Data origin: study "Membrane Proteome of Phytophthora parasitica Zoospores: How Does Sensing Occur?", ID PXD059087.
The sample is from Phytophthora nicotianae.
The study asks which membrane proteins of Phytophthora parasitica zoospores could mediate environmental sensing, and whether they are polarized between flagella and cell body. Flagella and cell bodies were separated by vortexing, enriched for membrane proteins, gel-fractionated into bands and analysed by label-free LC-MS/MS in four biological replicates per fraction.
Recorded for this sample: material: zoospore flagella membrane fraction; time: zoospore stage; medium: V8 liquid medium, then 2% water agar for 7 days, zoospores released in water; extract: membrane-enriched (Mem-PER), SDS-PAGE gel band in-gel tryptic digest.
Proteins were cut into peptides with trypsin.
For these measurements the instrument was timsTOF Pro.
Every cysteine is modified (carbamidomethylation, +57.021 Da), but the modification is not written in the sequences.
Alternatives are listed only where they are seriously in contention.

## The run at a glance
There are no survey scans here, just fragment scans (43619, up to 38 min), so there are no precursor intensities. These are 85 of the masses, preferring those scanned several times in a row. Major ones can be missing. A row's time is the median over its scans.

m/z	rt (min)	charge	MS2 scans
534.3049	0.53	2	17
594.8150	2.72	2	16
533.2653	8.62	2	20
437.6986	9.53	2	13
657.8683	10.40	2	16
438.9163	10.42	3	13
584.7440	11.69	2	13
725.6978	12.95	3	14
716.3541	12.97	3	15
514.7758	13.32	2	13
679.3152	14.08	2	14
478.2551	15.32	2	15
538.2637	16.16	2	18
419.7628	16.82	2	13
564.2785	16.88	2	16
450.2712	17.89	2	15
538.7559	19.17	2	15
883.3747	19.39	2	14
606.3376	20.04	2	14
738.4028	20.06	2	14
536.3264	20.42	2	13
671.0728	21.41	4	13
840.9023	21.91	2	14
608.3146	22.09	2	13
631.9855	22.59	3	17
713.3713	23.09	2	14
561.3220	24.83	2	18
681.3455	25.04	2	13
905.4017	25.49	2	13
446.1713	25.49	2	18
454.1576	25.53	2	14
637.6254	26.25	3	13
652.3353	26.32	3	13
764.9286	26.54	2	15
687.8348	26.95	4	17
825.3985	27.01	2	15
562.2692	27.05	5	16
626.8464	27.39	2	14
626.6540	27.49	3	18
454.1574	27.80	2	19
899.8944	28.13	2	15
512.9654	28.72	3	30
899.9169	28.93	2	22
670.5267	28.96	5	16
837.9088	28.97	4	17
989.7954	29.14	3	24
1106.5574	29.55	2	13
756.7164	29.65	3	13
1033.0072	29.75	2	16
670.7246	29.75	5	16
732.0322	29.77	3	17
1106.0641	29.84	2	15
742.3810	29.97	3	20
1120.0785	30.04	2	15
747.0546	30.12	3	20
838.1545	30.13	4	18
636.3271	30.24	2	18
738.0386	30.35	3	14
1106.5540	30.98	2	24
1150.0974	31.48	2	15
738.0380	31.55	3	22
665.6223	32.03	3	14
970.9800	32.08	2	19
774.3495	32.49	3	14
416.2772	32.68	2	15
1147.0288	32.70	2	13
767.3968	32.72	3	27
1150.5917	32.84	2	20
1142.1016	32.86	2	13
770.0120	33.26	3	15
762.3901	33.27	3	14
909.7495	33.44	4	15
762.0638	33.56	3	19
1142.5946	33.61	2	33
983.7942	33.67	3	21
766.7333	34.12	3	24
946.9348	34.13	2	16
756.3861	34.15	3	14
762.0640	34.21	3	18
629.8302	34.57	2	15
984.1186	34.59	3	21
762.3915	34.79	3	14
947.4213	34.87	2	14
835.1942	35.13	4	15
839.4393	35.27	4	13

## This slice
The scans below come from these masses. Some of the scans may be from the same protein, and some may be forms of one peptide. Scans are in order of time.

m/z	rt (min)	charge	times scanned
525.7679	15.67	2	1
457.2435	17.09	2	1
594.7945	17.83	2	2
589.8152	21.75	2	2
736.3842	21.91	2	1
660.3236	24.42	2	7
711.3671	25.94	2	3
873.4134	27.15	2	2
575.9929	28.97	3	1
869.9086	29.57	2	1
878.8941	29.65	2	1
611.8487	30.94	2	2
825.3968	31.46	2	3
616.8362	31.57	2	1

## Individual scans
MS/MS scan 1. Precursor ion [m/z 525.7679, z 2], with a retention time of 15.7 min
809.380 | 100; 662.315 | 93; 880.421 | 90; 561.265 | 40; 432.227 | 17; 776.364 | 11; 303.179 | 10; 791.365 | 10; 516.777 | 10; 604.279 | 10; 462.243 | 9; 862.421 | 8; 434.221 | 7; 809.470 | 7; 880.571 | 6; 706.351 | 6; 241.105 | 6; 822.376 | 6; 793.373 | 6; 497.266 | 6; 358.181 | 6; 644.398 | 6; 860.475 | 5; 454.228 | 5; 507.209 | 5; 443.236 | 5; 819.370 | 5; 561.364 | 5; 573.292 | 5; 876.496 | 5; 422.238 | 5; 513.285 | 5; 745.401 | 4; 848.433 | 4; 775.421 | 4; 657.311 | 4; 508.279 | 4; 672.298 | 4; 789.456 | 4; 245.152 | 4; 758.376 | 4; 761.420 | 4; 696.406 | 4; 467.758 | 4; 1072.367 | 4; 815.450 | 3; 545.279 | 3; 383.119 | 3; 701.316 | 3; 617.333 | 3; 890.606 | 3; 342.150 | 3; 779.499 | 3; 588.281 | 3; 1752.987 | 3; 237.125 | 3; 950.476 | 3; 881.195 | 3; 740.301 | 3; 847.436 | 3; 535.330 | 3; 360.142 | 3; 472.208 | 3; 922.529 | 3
Annotation: y2 at 303.179 | internal TEE at 360.142 | y3 at 432.227 | internal FTEE at 507.209 | y4 at 561.265 | y5 at 662.315 | y6-H2O at 791.365 | y6 at 809.380 | y7 at 880.421
ID: GLAFTEEQR
How sure: 98%
Alternatives: none
From: Malic enzyme (L914_02579, W2NZV3)

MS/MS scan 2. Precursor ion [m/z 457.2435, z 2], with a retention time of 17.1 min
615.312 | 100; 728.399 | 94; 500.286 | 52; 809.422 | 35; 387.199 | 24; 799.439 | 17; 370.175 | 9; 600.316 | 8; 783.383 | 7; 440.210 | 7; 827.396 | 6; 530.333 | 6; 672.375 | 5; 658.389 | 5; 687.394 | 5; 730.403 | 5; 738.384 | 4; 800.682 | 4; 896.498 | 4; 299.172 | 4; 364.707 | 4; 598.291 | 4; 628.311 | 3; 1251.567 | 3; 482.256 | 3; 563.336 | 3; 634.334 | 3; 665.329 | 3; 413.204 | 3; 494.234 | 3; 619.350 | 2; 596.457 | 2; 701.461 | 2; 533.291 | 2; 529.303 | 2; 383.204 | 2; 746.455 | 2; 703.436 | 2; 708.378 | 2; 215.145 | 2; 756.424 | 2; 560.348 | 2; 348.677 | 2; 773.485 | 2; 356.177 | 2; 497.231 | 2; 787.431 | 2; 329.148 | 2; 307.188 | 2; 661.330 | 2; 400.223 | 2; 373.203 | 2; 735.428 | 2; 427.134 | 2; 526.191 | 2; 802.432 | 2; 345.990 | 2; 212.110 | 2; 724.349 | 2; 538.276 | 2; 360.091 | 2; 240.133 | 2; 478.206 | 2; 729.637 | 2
Annotation: b3 at 299.172 | y6++ at 364.707 | y3-NH3 at 370.175 | y3 at 387.199 | y7++ at 400.223 | y4 at 500.286 | y5-NH3 at 598.291 | y5 at 615.312 | y6 at 728.399 | y7 at 799.439
ID: NALDIPDR
How sure: 99%
Alternatives: none
From: Nitroreductase domain-containing protein (L915_15691, W2G7L3)

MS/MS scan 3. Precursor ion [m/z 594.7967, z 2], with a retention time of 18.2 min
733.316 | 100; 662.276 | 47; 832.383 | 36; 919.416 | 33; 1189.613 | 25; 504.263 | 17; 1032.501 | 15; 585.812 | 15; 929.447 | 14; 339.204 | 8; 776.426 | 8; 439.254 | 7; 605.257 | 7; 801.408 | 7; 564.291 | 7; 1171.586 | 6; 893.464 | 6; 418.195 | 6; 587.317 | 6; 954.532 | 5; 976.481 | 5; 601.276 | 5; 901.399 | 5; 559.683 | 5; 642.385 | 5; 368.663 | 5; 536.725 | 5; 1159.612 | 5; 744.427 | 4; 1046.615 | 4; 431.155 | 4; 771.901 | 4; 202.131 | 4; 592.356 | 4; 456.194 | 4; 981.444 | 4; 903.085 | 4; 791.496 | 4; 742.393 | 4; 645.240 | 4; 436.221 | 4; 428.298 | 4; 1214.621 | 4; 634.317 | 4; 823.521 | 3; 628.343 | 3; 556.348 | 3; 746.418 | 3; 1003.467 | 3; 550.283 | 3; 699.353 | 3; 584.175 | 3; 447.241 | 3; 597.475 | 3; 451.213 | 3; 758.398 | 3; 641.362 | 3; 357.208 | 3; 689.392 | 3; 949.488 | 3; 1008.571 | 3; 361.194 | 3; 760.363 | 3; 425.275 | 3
Annotation: b4-H2O at 339.204 | y5 at 605.257 | y6 at 662.276 | y7 at 733.316 | y8 at 832.383 | y9-H2O at 901.399 | y9 at 919.416 | y10 at 1032.501
ID: GVLSVAGDAEDR
How sure: 99%
Alternatives: none
From: CobW C-terminal domain-containing protein (L917_17542, W2KAV3)

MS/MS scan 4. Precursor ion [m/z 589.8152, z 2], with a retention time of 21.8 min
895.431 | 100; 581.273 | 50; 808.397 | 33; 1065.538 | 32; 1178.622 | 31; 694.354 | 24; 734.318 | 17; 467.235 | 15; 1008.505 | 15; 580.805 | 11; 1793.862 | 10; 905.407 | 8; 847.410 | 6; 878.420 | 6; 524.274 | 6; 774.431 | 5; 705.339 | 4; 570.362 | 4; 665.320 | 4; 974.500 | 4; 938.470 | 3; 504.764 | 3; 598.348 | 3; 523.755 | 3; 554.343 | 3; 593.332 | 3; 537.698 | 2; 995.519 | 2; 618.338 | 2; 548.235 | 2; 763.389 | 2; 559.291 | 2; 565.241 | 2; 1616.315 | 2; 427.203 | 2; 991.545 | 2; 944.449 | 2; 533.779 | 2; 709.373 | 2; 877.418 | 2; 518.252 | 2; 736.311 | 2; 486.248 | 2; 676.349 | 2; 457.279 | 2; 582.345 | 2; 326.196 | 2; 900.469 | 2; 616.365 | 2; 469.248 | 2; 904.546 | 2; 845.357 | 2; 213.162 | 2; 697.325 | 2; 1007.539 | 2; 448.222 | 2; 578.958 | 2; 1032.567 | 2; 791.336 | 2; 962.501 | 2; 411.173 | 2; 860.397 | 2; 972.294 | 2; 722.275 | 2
Annotation: y7++ at 448.222 | y8++ at 504.764 | y9-H2O++ at 524.274 | a6 at 570.362 | p-H2O++ at 580.805 | y4 at 581.273 | b6 at 598.348 | y5-H2O at 676.349 | y5 at 694.354 | y6 at 808.397 | y7-H2O at 877.418 | y7 at 895.431 | y8 at 1008.505 | y9 at 1065.538 | p at 1178.622
ID: LGISNINYER
How sure: 99%
Alternatives: none
From: NADH dehydrogenase subunit 11 (nad11, A0A222AK80)

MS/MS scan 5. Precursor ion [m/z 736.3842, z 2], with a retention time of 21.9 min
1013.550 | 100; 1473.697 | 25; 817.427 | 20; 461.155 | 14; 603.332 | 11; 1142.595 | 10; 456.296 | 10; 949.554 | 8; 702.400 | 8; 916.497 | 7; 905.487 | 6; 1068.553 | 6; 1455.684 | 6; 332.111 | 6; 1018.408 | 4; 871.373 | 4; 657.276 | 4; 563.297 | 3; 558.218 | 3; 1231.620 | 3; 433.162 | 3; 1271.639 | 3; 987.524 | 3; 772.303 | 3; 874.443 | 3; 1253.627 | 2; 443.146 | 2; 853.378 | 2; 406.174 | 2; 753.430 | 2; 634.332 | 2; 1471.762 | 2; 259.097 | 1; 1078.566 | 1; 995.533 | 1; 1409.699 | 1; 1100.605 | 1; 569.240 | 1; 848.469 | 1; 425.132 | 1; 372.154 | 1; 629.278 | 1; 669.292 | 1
Annotation: b3 at 372.154 | y7 at 874.443 | y8 at 987.524 | y9 at 1100.605
ID: NEQILNLNTEQR
How sure: 90%
Alternatives: none
From: NADH dehydrogenase subunit 11 (nad11, A0A222AK80)
Probably co-isolated: SDEEPVDVM(ox)PAIR (2+), giving b3 at 332.111 | y4 at 456.296 | b4 at 461.155 | y5 at 603.332 | b6 at 657.276 | y6 at 702.400 | b7 at 772.303 | y7 at 817.427 | b8 at 871.373 | y8 at 916.497 | y9 at 1013.550 | b9 at 1018.408 | y10 at 1142.595

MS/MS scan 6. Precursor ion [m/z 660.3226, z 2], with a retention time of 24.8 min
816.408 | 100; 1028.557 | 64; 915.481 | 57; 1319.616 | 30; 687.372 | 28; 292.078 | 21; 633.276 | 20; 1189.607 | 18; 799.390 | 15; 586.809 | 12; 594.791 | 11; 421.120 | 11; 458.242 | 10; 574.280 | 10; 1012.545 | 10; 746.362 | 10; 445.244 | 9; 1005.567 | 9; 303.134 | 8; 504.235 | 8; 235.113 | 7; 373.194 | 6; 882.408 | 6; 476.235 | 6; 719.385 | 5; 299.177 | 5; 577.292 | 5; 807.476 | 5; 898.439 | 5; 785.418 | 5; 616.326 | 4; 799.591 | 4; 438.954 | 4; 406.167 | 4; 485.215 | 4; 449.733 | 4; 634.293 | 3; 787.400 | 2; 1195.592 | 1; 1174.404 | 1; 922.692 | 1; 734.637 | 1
Annotation: b2 at 292.078 | y4 at 445.244 | y8-NH3++ at 449.733 | y8++ at 458.242 | a4 at 476.235 | b4 at 504.235 | y5 at 574.280 | y10++ at 594.791 | b5 at 633.276 | y6 at 687.372 | b6 at 746.362 | y7-NH3 at 799.390 | y7 at 816.408 | y8-NH3 at 898.439 | y8 at 915.481 | y9 at 1028.557
ID: MCLVEIENSPK
How sure: 99%
Alternatives: none
From: NADH dehydrogenase subunit 11 (nad11, A0A222AK80)

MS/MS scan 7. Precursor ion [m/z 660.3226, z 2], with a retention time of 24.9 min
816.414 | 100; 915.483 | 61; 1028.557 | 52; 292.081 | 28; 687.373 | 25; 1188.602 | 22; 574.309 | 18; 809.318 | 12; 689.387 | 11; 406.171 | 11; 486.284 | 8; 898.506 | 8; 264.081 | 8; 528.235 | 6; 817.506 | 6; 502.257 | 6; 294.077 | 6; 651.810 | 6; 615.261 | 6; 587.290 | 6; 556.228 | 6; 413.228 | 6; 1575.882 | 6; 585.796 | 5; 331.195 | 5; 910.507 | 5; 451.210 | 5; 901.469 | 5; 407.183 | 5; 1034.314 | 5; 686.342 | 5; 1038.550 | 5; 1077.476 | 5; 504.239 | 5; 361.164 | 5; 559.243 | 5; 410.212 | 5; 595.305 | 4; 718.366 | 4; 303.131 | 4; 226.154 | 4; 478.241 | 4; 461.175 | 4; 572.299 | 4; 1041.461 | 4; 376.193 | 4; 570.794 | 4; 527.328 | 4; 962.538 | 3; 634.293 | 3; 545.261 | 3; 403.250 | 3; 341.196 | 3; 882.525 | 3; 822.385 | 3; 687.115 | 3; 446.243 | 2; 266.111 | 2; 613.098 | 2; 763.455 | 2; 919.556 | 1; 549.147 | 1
Same precursor as scan 6 and at about the same time. The peaks in common include that scan's b2, b4, y6, y7, y8 and y9.
Annotation: a2 at 264.081 | b2 at 292.081 | y3 at 331.195 | b4 at 504.239 | y10-H2O++ at 585.796 | b5-H2O at 615.261 | p-NH3++ at 651.810 | y6 at 687.373 | y7 at 816.414 | y8 at 915.483 | y9 at 1028.557 | y10 at 1188.602
ID: MCLVEIENSPK
How sure: 99%
Alternatives: none
From: NADH dehydrogenase subunit 11 (nad11, A0A222AK80)

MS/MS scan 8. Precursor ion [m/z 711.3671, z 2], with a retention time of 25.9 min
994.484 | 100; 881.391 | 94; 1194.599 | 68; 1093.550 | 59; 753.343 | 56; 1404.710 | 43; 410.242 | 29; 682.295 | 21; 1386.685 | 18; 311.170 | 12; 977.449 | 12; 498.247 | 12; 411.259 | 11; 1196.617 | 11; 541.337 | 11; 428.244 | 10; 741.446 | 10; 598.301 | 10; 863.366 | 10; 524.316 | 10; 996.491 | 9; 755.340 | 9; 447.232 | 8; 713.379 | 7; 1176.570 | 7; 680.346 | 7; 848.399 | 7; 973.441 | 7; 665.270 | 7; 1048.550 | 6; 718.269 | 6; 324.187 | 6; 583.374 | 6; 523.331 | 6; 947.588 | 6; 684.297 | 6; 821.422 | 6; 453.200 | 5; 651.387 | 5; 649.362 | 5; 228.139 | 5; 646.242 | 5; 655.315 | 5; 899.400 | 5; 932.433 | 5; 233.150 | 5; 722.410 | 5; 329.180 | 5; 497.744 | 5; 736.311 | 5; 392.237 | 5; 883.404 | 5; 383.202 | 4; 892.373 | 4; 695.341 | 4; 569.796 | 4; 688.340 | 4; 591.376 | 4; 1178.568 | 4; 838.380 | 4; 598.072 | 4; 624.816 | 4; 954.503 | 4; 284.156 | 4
Annotation: b3-H2O at 311.170 | b3 at 329.180 | b4-H2O at 410.242 | b4 at 428.244 | y8++ at 497.744 | b5-H2O at 523.331 | b5-NH3 at 524.316 | b5 at 541.337 | b6-H2O at 651.387 | y5-NH3 at 665.270 | y5 at 682.295 | b7-H2O at 722.410 | y6-NH3 at 736.311 | y6 at 753.343 | y7 at 881.391 | y8-NH3 at 977.449 | y8 at 994.484 | b9-H2O at 996.491 | y9 at 1093.550 | y10-H2O at 1176.570 | y10 at 1194.599
ID: NLTVLQACNNFK
How sure: 99%
Alternatives: none
From: NADH dehydrogenase subunit 11 (nad11, A0A222AK80)

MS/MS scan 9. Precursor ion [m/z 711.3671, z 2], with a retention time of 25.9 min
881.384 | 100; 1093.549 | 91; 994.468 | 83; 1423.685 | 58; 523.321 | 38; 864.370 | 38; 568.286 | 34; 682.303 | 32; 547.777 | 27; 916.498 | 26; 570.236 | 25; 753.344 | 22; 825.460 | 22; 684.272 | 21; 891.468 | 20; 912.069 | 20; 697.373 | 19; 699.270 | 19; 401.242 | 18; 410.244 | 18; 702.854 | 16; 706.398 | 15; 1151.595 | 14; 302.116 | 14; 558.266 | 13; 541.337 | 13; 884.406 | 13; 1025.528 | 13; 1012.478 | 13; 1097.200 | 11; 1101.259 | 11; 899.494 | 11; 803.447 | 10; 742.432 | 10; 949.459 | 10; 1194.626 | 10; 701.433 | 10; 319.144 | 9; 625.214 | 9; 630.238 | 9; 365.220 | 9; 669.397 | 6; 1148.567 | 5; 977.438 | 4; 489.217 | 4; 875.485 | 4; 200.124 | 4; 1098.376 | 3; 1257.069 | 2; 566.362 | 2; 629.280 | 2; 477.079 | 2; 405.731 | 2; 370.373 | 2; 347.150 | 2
The same precursor as scan 8 and at about the same time. Shared peaks include scan 8's b5, y5, y6, y7, y8 and y9.
Annotation: b4-H2O at 410.244 | b5-H2O at 523.321 | b5 at 541.337 | b6 at 669.397 | y5 at 682.303 | p-NH3++ at 702.854 | y6 at 753.344 | y7-NH3 at 864.370 | y7 at 881.384 | y8-NH3 at 977.438 | y8 at 994.468 | y9 at 1093.549
ID: NLTVLQACNNFK
How sure: 90%
Alternatives: none
From: NADH dehydrogenase subunit 11 (nad11, A0A222AK80)

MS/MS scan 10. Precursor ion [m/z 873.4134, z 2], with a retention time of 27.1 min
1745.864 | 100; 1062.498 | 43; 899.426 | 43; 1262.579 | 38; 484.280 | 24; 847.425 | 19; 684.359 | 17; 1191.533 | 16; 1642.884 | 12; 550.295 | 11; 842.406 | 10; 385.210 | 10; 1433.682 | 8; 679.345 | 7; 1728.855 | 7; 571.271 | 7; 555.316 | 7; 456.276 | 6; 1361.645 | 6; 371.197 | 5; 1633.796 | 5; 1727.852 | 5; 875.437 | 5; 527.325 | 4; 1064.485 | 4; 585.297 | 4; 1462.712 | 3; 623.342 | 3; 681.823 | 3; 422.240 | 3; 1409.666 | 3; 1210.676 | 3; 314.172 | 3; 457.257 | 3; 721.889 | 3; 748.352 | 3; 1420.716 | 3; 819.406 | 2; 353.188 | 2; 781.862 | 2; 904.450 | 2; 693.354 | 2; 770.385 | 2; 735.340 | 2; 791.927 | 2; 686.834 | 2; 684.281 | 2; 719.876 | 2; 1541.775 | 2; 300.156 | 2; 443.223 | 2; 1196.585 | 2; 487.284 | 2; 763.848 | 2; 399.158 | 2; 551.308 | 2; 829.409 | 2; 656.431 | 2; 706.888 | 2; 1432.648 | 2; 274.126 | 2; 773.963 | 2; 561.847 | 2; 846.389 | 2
Annotation: internal EAV at 300.156 | b3 at 314.172 | internal AEAV at 371.197 | b4 at 385.210 | y4 at 422.240 | b5 at 484.280 | a6 at 527.325 | y5 at 550.295 | b6 at 555.316 | y6 at 679.345 | b7 at 684.359 | b8-H2O at 829.409 | y7 at 842.406 | b8 at 847.425 | y8 at 899.426 | b9 at 904.450 | y9 at 1062.498 | y10 at 1191.533 | y11 at 1262.579 | y12 at 1361.645
ID: IAEAVAEYGYEQGFAK
How sure: 90%
Alternatives: none
From: Malic enzyme (L914_02579, W2NZV3)

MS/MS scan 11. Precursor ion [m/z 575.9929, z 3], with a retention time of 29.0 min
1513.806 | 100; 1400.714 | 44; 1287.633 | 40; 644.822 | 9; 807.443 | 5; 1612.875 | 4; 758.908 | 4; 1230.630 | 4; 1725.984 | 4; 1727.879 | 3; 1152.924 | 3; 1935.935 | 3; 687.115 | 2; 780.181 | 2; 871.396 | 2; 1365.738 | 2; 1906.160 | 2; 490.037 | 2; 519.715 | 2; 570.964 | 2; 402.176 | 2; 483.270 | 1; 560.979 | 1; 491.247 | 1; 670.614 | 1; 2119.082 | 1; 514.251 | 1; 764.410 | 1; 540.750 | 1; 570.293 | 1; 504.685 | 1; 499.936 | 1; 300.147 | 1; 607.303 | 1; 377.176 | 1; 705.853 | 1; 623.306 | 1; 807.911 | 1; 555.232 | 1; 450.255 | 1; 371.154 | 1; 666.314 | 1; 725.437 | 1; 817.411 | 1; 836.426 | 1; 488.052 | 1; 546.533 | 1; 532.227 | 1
Annotation: y10-NH3++ at 607.303 | y6 at 817.411 | y10 at 1230.630 | y11 at 1287.633 | y12 at 1400.714 | y13 at 1513.806 | y14 at 1612.875
ID: LVLIGQGLDRDELER
How sure: 80%
Alternatives: another sequence or form, probability 20%
From: CobW C-terminal domain-containing protein (L917_17542, W2KAV3), if the peptide is right

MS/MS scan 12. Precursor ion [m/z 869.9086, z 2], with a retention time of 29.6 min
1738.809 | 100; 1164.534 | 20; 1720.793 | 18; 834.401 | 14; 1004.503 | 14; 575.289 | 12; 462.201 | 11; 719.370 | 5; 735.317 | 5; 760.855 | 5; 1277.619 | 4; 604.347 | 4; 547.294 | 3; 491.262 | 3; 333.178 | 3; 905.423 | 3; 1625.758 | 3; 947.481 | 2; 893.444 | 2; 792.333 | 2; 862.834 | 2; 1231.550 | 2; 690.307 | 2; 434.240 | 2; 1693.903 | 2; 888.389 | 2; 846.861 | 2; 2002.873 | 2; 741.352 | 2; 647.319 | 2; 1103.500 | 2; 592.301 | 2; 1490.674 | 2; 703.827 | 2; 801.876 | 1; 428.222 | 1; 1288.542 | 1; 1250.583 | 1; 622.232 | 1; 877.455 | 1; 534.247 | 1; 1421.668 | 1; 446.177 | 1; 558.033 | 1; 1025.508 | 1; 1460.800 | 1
Annotation: y4 at 434.240 | b4 at 462.201 | y5 at 491.262 | b5 at 575.289 | y6 at 604.347 | y13++ at 703.827 | y7 at 719.370 | b6 at 735.317 | y14++ at 760.855 | b7 at 792.333 | y8 at 834.401 | b8-NH3 at 888.389 | b8 at 905.423 | y9 at 947.481 | y10 at 1004.503 | y11 at 1164.534 | b11-NH3 at 1231.550 | y12 at 1277.619 | b12-NH3 at 1288.542 | b14-NH3 at 1490.674 | p at 1738.809
ID: FANEICGIDDLGTTGR
How sure: 99%
Alternatives: none
From: NADH dehydrogenase subunit 11 (nad11, A0A222AK80)

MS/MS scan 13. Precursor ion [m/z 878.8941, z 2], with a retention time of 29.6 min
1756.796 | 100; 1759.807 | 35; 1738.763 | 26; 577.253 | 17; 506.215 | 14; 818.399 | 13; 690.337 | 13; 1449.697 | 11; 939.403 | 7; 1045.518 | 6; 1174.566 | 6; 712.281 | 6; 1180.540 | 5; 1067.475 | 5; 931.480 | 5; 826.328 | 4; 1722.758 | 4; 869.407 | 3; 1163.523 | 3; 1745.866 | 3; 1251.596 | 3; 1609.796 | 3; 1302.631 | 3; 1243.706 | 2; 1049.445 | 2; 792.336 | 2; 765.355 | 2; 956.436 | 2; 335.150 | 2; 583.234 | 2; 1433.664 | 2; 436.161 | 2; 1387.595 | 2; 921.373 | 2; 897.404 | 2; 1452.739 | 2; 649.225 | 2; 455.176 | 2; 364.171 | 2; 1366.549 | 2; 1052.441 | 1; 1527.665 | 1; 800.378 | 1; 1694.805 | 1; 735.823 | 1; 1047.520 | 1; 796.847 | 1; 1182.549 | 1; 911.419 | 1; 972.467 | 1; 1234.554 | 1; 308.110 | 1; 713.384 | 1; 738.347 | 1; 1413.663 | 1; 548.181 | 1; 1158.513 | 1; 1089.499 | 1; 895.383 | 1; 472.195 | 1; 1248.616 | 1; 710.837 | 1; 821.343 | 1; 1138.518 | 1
Annotation: b2 at 308.110 | y2 at 335.150 | b3 at 455.176 | y4 at 506.215 | y5 at 577.253 | b4 at 583.234 | y6 at 690.337 | b5 at 712.281 | y13-NH3++ at 796.847 | y7 at 818.399 | b6 at 826.328 | y8 at 931.480 | b7 at 939.403 | y9 at 1045.518 | b8-H2O at 1049.445 | b8 at 1067.475 | b9-NH3 at 1163.523 | y10 at 1174.566 | b9 at 1180.540 | b10-NH3 at 1234.554 | b10 at 1251.596 | y11 at 1302.631 | y12 at 1449.697 | p at 1756.796
ID: FCFQENLQIAGNCR
How sure: 99%
Alternatives: none
From: NADH dehydrogenase subunit 11 (nad11, A0A222AK80)

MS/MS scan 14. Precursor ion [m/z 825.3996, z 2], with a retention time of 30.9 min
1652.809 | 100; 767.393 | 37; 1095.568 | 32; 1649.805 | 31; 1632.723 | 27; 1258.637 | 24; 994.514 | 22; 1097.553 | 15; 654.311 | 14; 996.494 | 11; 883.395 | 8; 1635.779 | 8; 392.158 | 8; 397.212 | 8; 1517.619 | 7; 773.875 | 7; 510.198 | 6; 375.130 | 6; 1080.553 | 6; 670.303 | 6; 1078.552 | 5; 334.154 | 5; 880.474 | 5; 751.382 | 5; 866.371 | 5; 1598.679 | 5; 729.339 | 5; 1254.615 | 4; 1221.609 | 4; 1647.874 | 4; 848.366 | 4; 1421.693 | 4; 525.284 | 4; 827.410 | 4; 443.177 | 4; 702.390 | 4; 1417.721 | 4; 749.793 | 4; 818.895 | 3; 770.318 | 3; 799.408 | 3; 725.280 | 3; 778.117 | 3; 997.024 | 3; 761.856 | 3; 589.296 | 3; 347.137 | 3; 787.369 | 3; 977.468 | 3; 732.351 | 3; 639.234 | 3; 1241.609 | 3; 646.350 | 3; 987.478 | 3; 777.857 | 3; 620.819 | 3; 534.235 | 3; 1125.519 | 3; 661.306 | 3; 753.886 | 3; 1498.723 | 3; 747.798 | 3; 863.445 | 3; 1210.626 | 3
Annotation: b3-NH3 at 375.130 | b3 at 392.158 | y3 at 397.212 | y10-H2O++ at 620.819 | b5-NH3 at 639.234 | y5 at 654.311 | y6 at 767.393 | b6 at 770.318 | y7-NH3 at 863.445 | b7-NH3 at 866.371 | y7 at 880.474 | b7 at 883.395 | y8 at 994.514 | b8 at 996.494 | y9-NH3 at 1078.552 | y9 at 1095.568 | b9 at 1125.519 | y10-NH3 at 1241.609 | y10 at 1258.637 | y11 at 1421.693
ID: NNYYTNILEQYSK
How sure: 99%
Alternatives: none
From: NADH dehydrogenase subunit 11 (nad11, A0A222AK80)

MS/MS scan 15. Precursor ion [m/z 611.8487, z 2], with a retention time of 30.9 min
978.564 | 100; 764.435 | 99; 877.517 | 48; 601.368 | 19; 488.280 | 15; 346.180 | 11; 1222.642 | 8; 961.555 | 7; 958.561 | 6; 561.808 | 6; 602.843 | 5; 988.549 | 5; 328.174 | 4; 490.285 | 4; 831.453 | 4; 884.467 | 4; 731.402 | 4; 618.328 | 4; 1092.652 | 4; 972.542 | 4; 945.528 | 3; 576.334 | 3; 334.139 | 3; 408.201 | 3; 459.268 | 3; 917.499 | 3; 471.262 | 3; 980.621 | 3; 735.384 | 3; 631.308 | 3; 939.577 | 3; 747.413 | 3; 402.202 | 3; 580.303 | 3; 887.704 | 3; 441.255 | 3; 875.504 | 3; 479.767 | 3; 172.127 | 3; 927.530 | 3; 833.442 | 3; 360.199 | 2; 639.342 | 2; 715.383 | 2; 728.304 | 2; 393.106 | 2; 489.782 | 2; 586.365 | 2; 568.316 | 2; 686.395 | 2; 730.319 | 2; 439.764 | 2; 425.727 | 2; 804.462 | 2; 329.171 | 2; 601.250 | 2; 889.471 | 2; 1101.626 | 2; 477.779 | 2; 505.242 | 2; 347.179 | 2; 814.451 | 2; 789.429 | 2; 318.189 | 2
Annotation: a3 at 318.189 | b3-H2O at 328.174 | b3 at 346.180 | b4-H2O at 441.255 | b4 at 459.268 | y4-NH3 at 471.262 | y4 at 488.280 | y8++ at 489.782 | internal YINN at 505.242 | y5 at 601.368 | p-H2O++ at 602.843 | y6-NH3 at 747.413 | y6 at 764.435 | b7-H2O at 831.453 | y7 at 877.517 | y8 at 978.564
ID: MITIYINNIK
How sure: 99%
Alternatives: none
From: NADH dehydrogenase subunit 11 (nad11, A0A222AK80)

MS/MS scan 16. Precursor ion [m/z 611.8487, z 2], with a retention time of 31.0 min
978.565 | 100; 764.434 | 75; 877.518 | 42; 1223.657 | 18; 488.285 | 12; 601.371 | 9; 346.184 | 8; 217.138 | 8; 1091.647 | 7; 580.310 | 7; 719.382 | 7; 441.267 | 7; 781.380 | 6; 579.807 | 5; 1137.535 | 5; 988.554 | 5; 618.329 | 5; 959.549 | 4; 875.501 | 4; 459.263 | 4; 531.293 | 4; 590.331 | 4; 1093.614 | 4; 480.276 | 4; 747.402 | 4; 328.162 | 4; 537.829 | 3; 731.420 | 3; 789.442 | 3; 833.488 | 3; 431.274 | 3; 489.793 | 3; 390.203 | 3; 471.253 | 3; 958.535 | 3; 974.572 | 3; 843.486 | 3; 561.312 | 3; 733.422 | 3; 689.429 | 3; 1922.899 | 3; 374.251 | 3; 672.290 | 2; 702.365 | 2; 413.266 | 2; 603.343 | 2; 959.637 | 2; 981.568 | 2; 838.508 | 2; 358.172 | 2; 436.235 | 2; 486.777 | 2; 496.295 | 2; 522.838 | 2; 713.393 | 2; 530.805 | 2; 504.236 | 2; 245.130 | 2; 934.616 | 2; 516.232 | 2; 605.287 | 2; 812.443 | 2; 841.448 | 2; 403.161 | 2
The same precursor as scan 15 and at about the same time. The peaks in common include scan 15's b3, b4, y4, y5, y6, y7, y8 and y8++.
Annotation: a2 at 217.138 | b2 at 245.130 | b3 at 346.184 | a4 at 431.274 | b4 at 459.263 | y4-NH3 at 471.253 | y4 at 488.285 | y8++ at 489.793 | y5 at 601.371 | p-NH3++ at 603.343 | y6-NH3 at 747.402 | y6 at 764.434 | y7 at 877.518 | y8 at 978.565 | y9 at 1091.647
ID: MITIYINNIK
How sure: 99%
Alternatives: none
From: NADH dehydrogenase subunit 11 (nad11, A0A222AK80)

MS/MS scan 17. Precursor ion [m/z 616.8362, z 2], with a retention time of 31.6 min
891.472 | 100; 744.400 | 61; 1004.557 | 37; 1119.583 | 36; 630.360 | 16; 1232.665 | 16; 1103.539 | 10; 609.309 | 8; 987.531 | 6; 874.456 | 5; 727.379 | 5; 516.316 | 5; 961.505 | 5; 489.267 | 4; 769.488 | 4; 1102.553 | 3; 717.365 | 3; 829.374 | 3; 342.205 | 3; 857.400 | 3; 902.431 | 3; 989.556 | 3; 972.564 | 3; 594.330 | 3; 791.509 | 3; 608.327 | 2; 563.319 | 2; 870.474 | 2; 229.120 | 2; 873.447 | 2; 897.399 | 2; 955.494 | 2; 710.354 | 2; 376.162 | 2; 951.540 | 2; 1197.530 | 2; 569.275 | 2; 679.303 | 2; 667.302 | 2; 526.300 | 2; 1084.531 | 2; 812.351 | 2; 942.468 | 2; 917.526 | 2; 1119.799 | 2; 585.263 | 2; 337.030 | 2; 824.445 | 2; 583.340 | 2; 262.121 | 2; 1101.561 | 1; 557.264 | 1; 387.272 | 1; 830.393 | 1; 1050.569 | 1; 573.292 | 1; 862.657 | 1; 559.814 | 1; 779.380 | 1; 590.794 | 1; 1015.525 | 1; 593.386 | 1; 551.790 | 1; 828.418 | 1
Annotation: b2 at 229.120 | internal FN at 262.121 | b3 at 342.205 | internal FNN at 376.162 | y3 at 387.272 | b4 at 489.267 | y4 at 516.316 | y9-NH3++ at 551.790 | p-NH3++ at 608.327 | y5 at 630.360 | b6 at 717.365 | y6-NH3 at 727.379 | y6 at 744.400 | b7-NH3 at 829.374 | y7-H2O at 873.447 | y7-NH3 at 874.456 | y7 at 891.472 | b8-NH3 at 942.468 | y8-NH3 at 987.531 | y8 at 1004.557 | y9-H2O at 1101.561 | y9-NH3 at 1102.553 | y9 at 1119.583 | p at 1232.665
ID: IDIFNNEIVR
How sure: 99%
Alternatives: none
From: NADH dehydrogenase subunit 11 (nad11, A0A222AK80)

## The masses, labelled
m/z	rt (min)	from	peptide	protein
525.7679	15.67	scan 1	GLAFTEEQR	Malic enzyme (W2NZV3)
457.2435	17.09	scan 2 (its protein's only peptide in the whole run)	NALDIPDR	Nitroreductase domain-containing protein (W2G7L3) (rests on one peptide)
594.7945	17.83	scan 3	GVLSVAGDAEDR	CobW C-terminal domain-containing protein (W2KAV3)
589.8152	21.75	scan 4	LGISNINYER	nad11
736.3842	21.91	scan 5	NEQILNLNTEQR	nad11
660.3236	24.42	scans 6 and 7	MCLVEIENSPK	nad11
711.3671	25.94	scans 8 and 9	NLTVLQACNNFK	nad11
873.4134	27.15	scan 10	IAEAVAEYGYEQGFAK	Malic enzyme (W2NZV3)
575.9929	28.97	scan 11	LVLIGQGLDRDELER (uncertain)	CobW C-terminal domain-containing protein (W2KAV3), if the peptide is right
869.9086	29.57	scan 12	FANEICGIDDLGTTGR	nad11
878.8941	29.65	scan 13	FCFQENLQIAGNCR	nad11
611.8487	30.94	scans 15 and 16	MITIYINNIK	nad11
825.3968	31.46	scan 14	NNYYTNILEQYSK	nad11
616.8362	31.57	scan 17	IDIFNNEIVR	nad11

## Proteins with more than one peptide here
- Scans 1 and 10: 2 peptides of Malic enzyme (L914_02579, W2NZV3). These scans cover residues 17-25 and 505-520 of its 538 residues.
- Scans 4, 5, 6, 7, 8, 9, 12, 13, 14, 15, 16 and 17: 9 peptides of NADH dehydrogenase subunit 11 (nad11, A0A222AK80). These scans cover residues 1-10, 16-27, 33-57, 155-170, 233-242, 331-340, 565-576 and 641-653 of its 669 residues.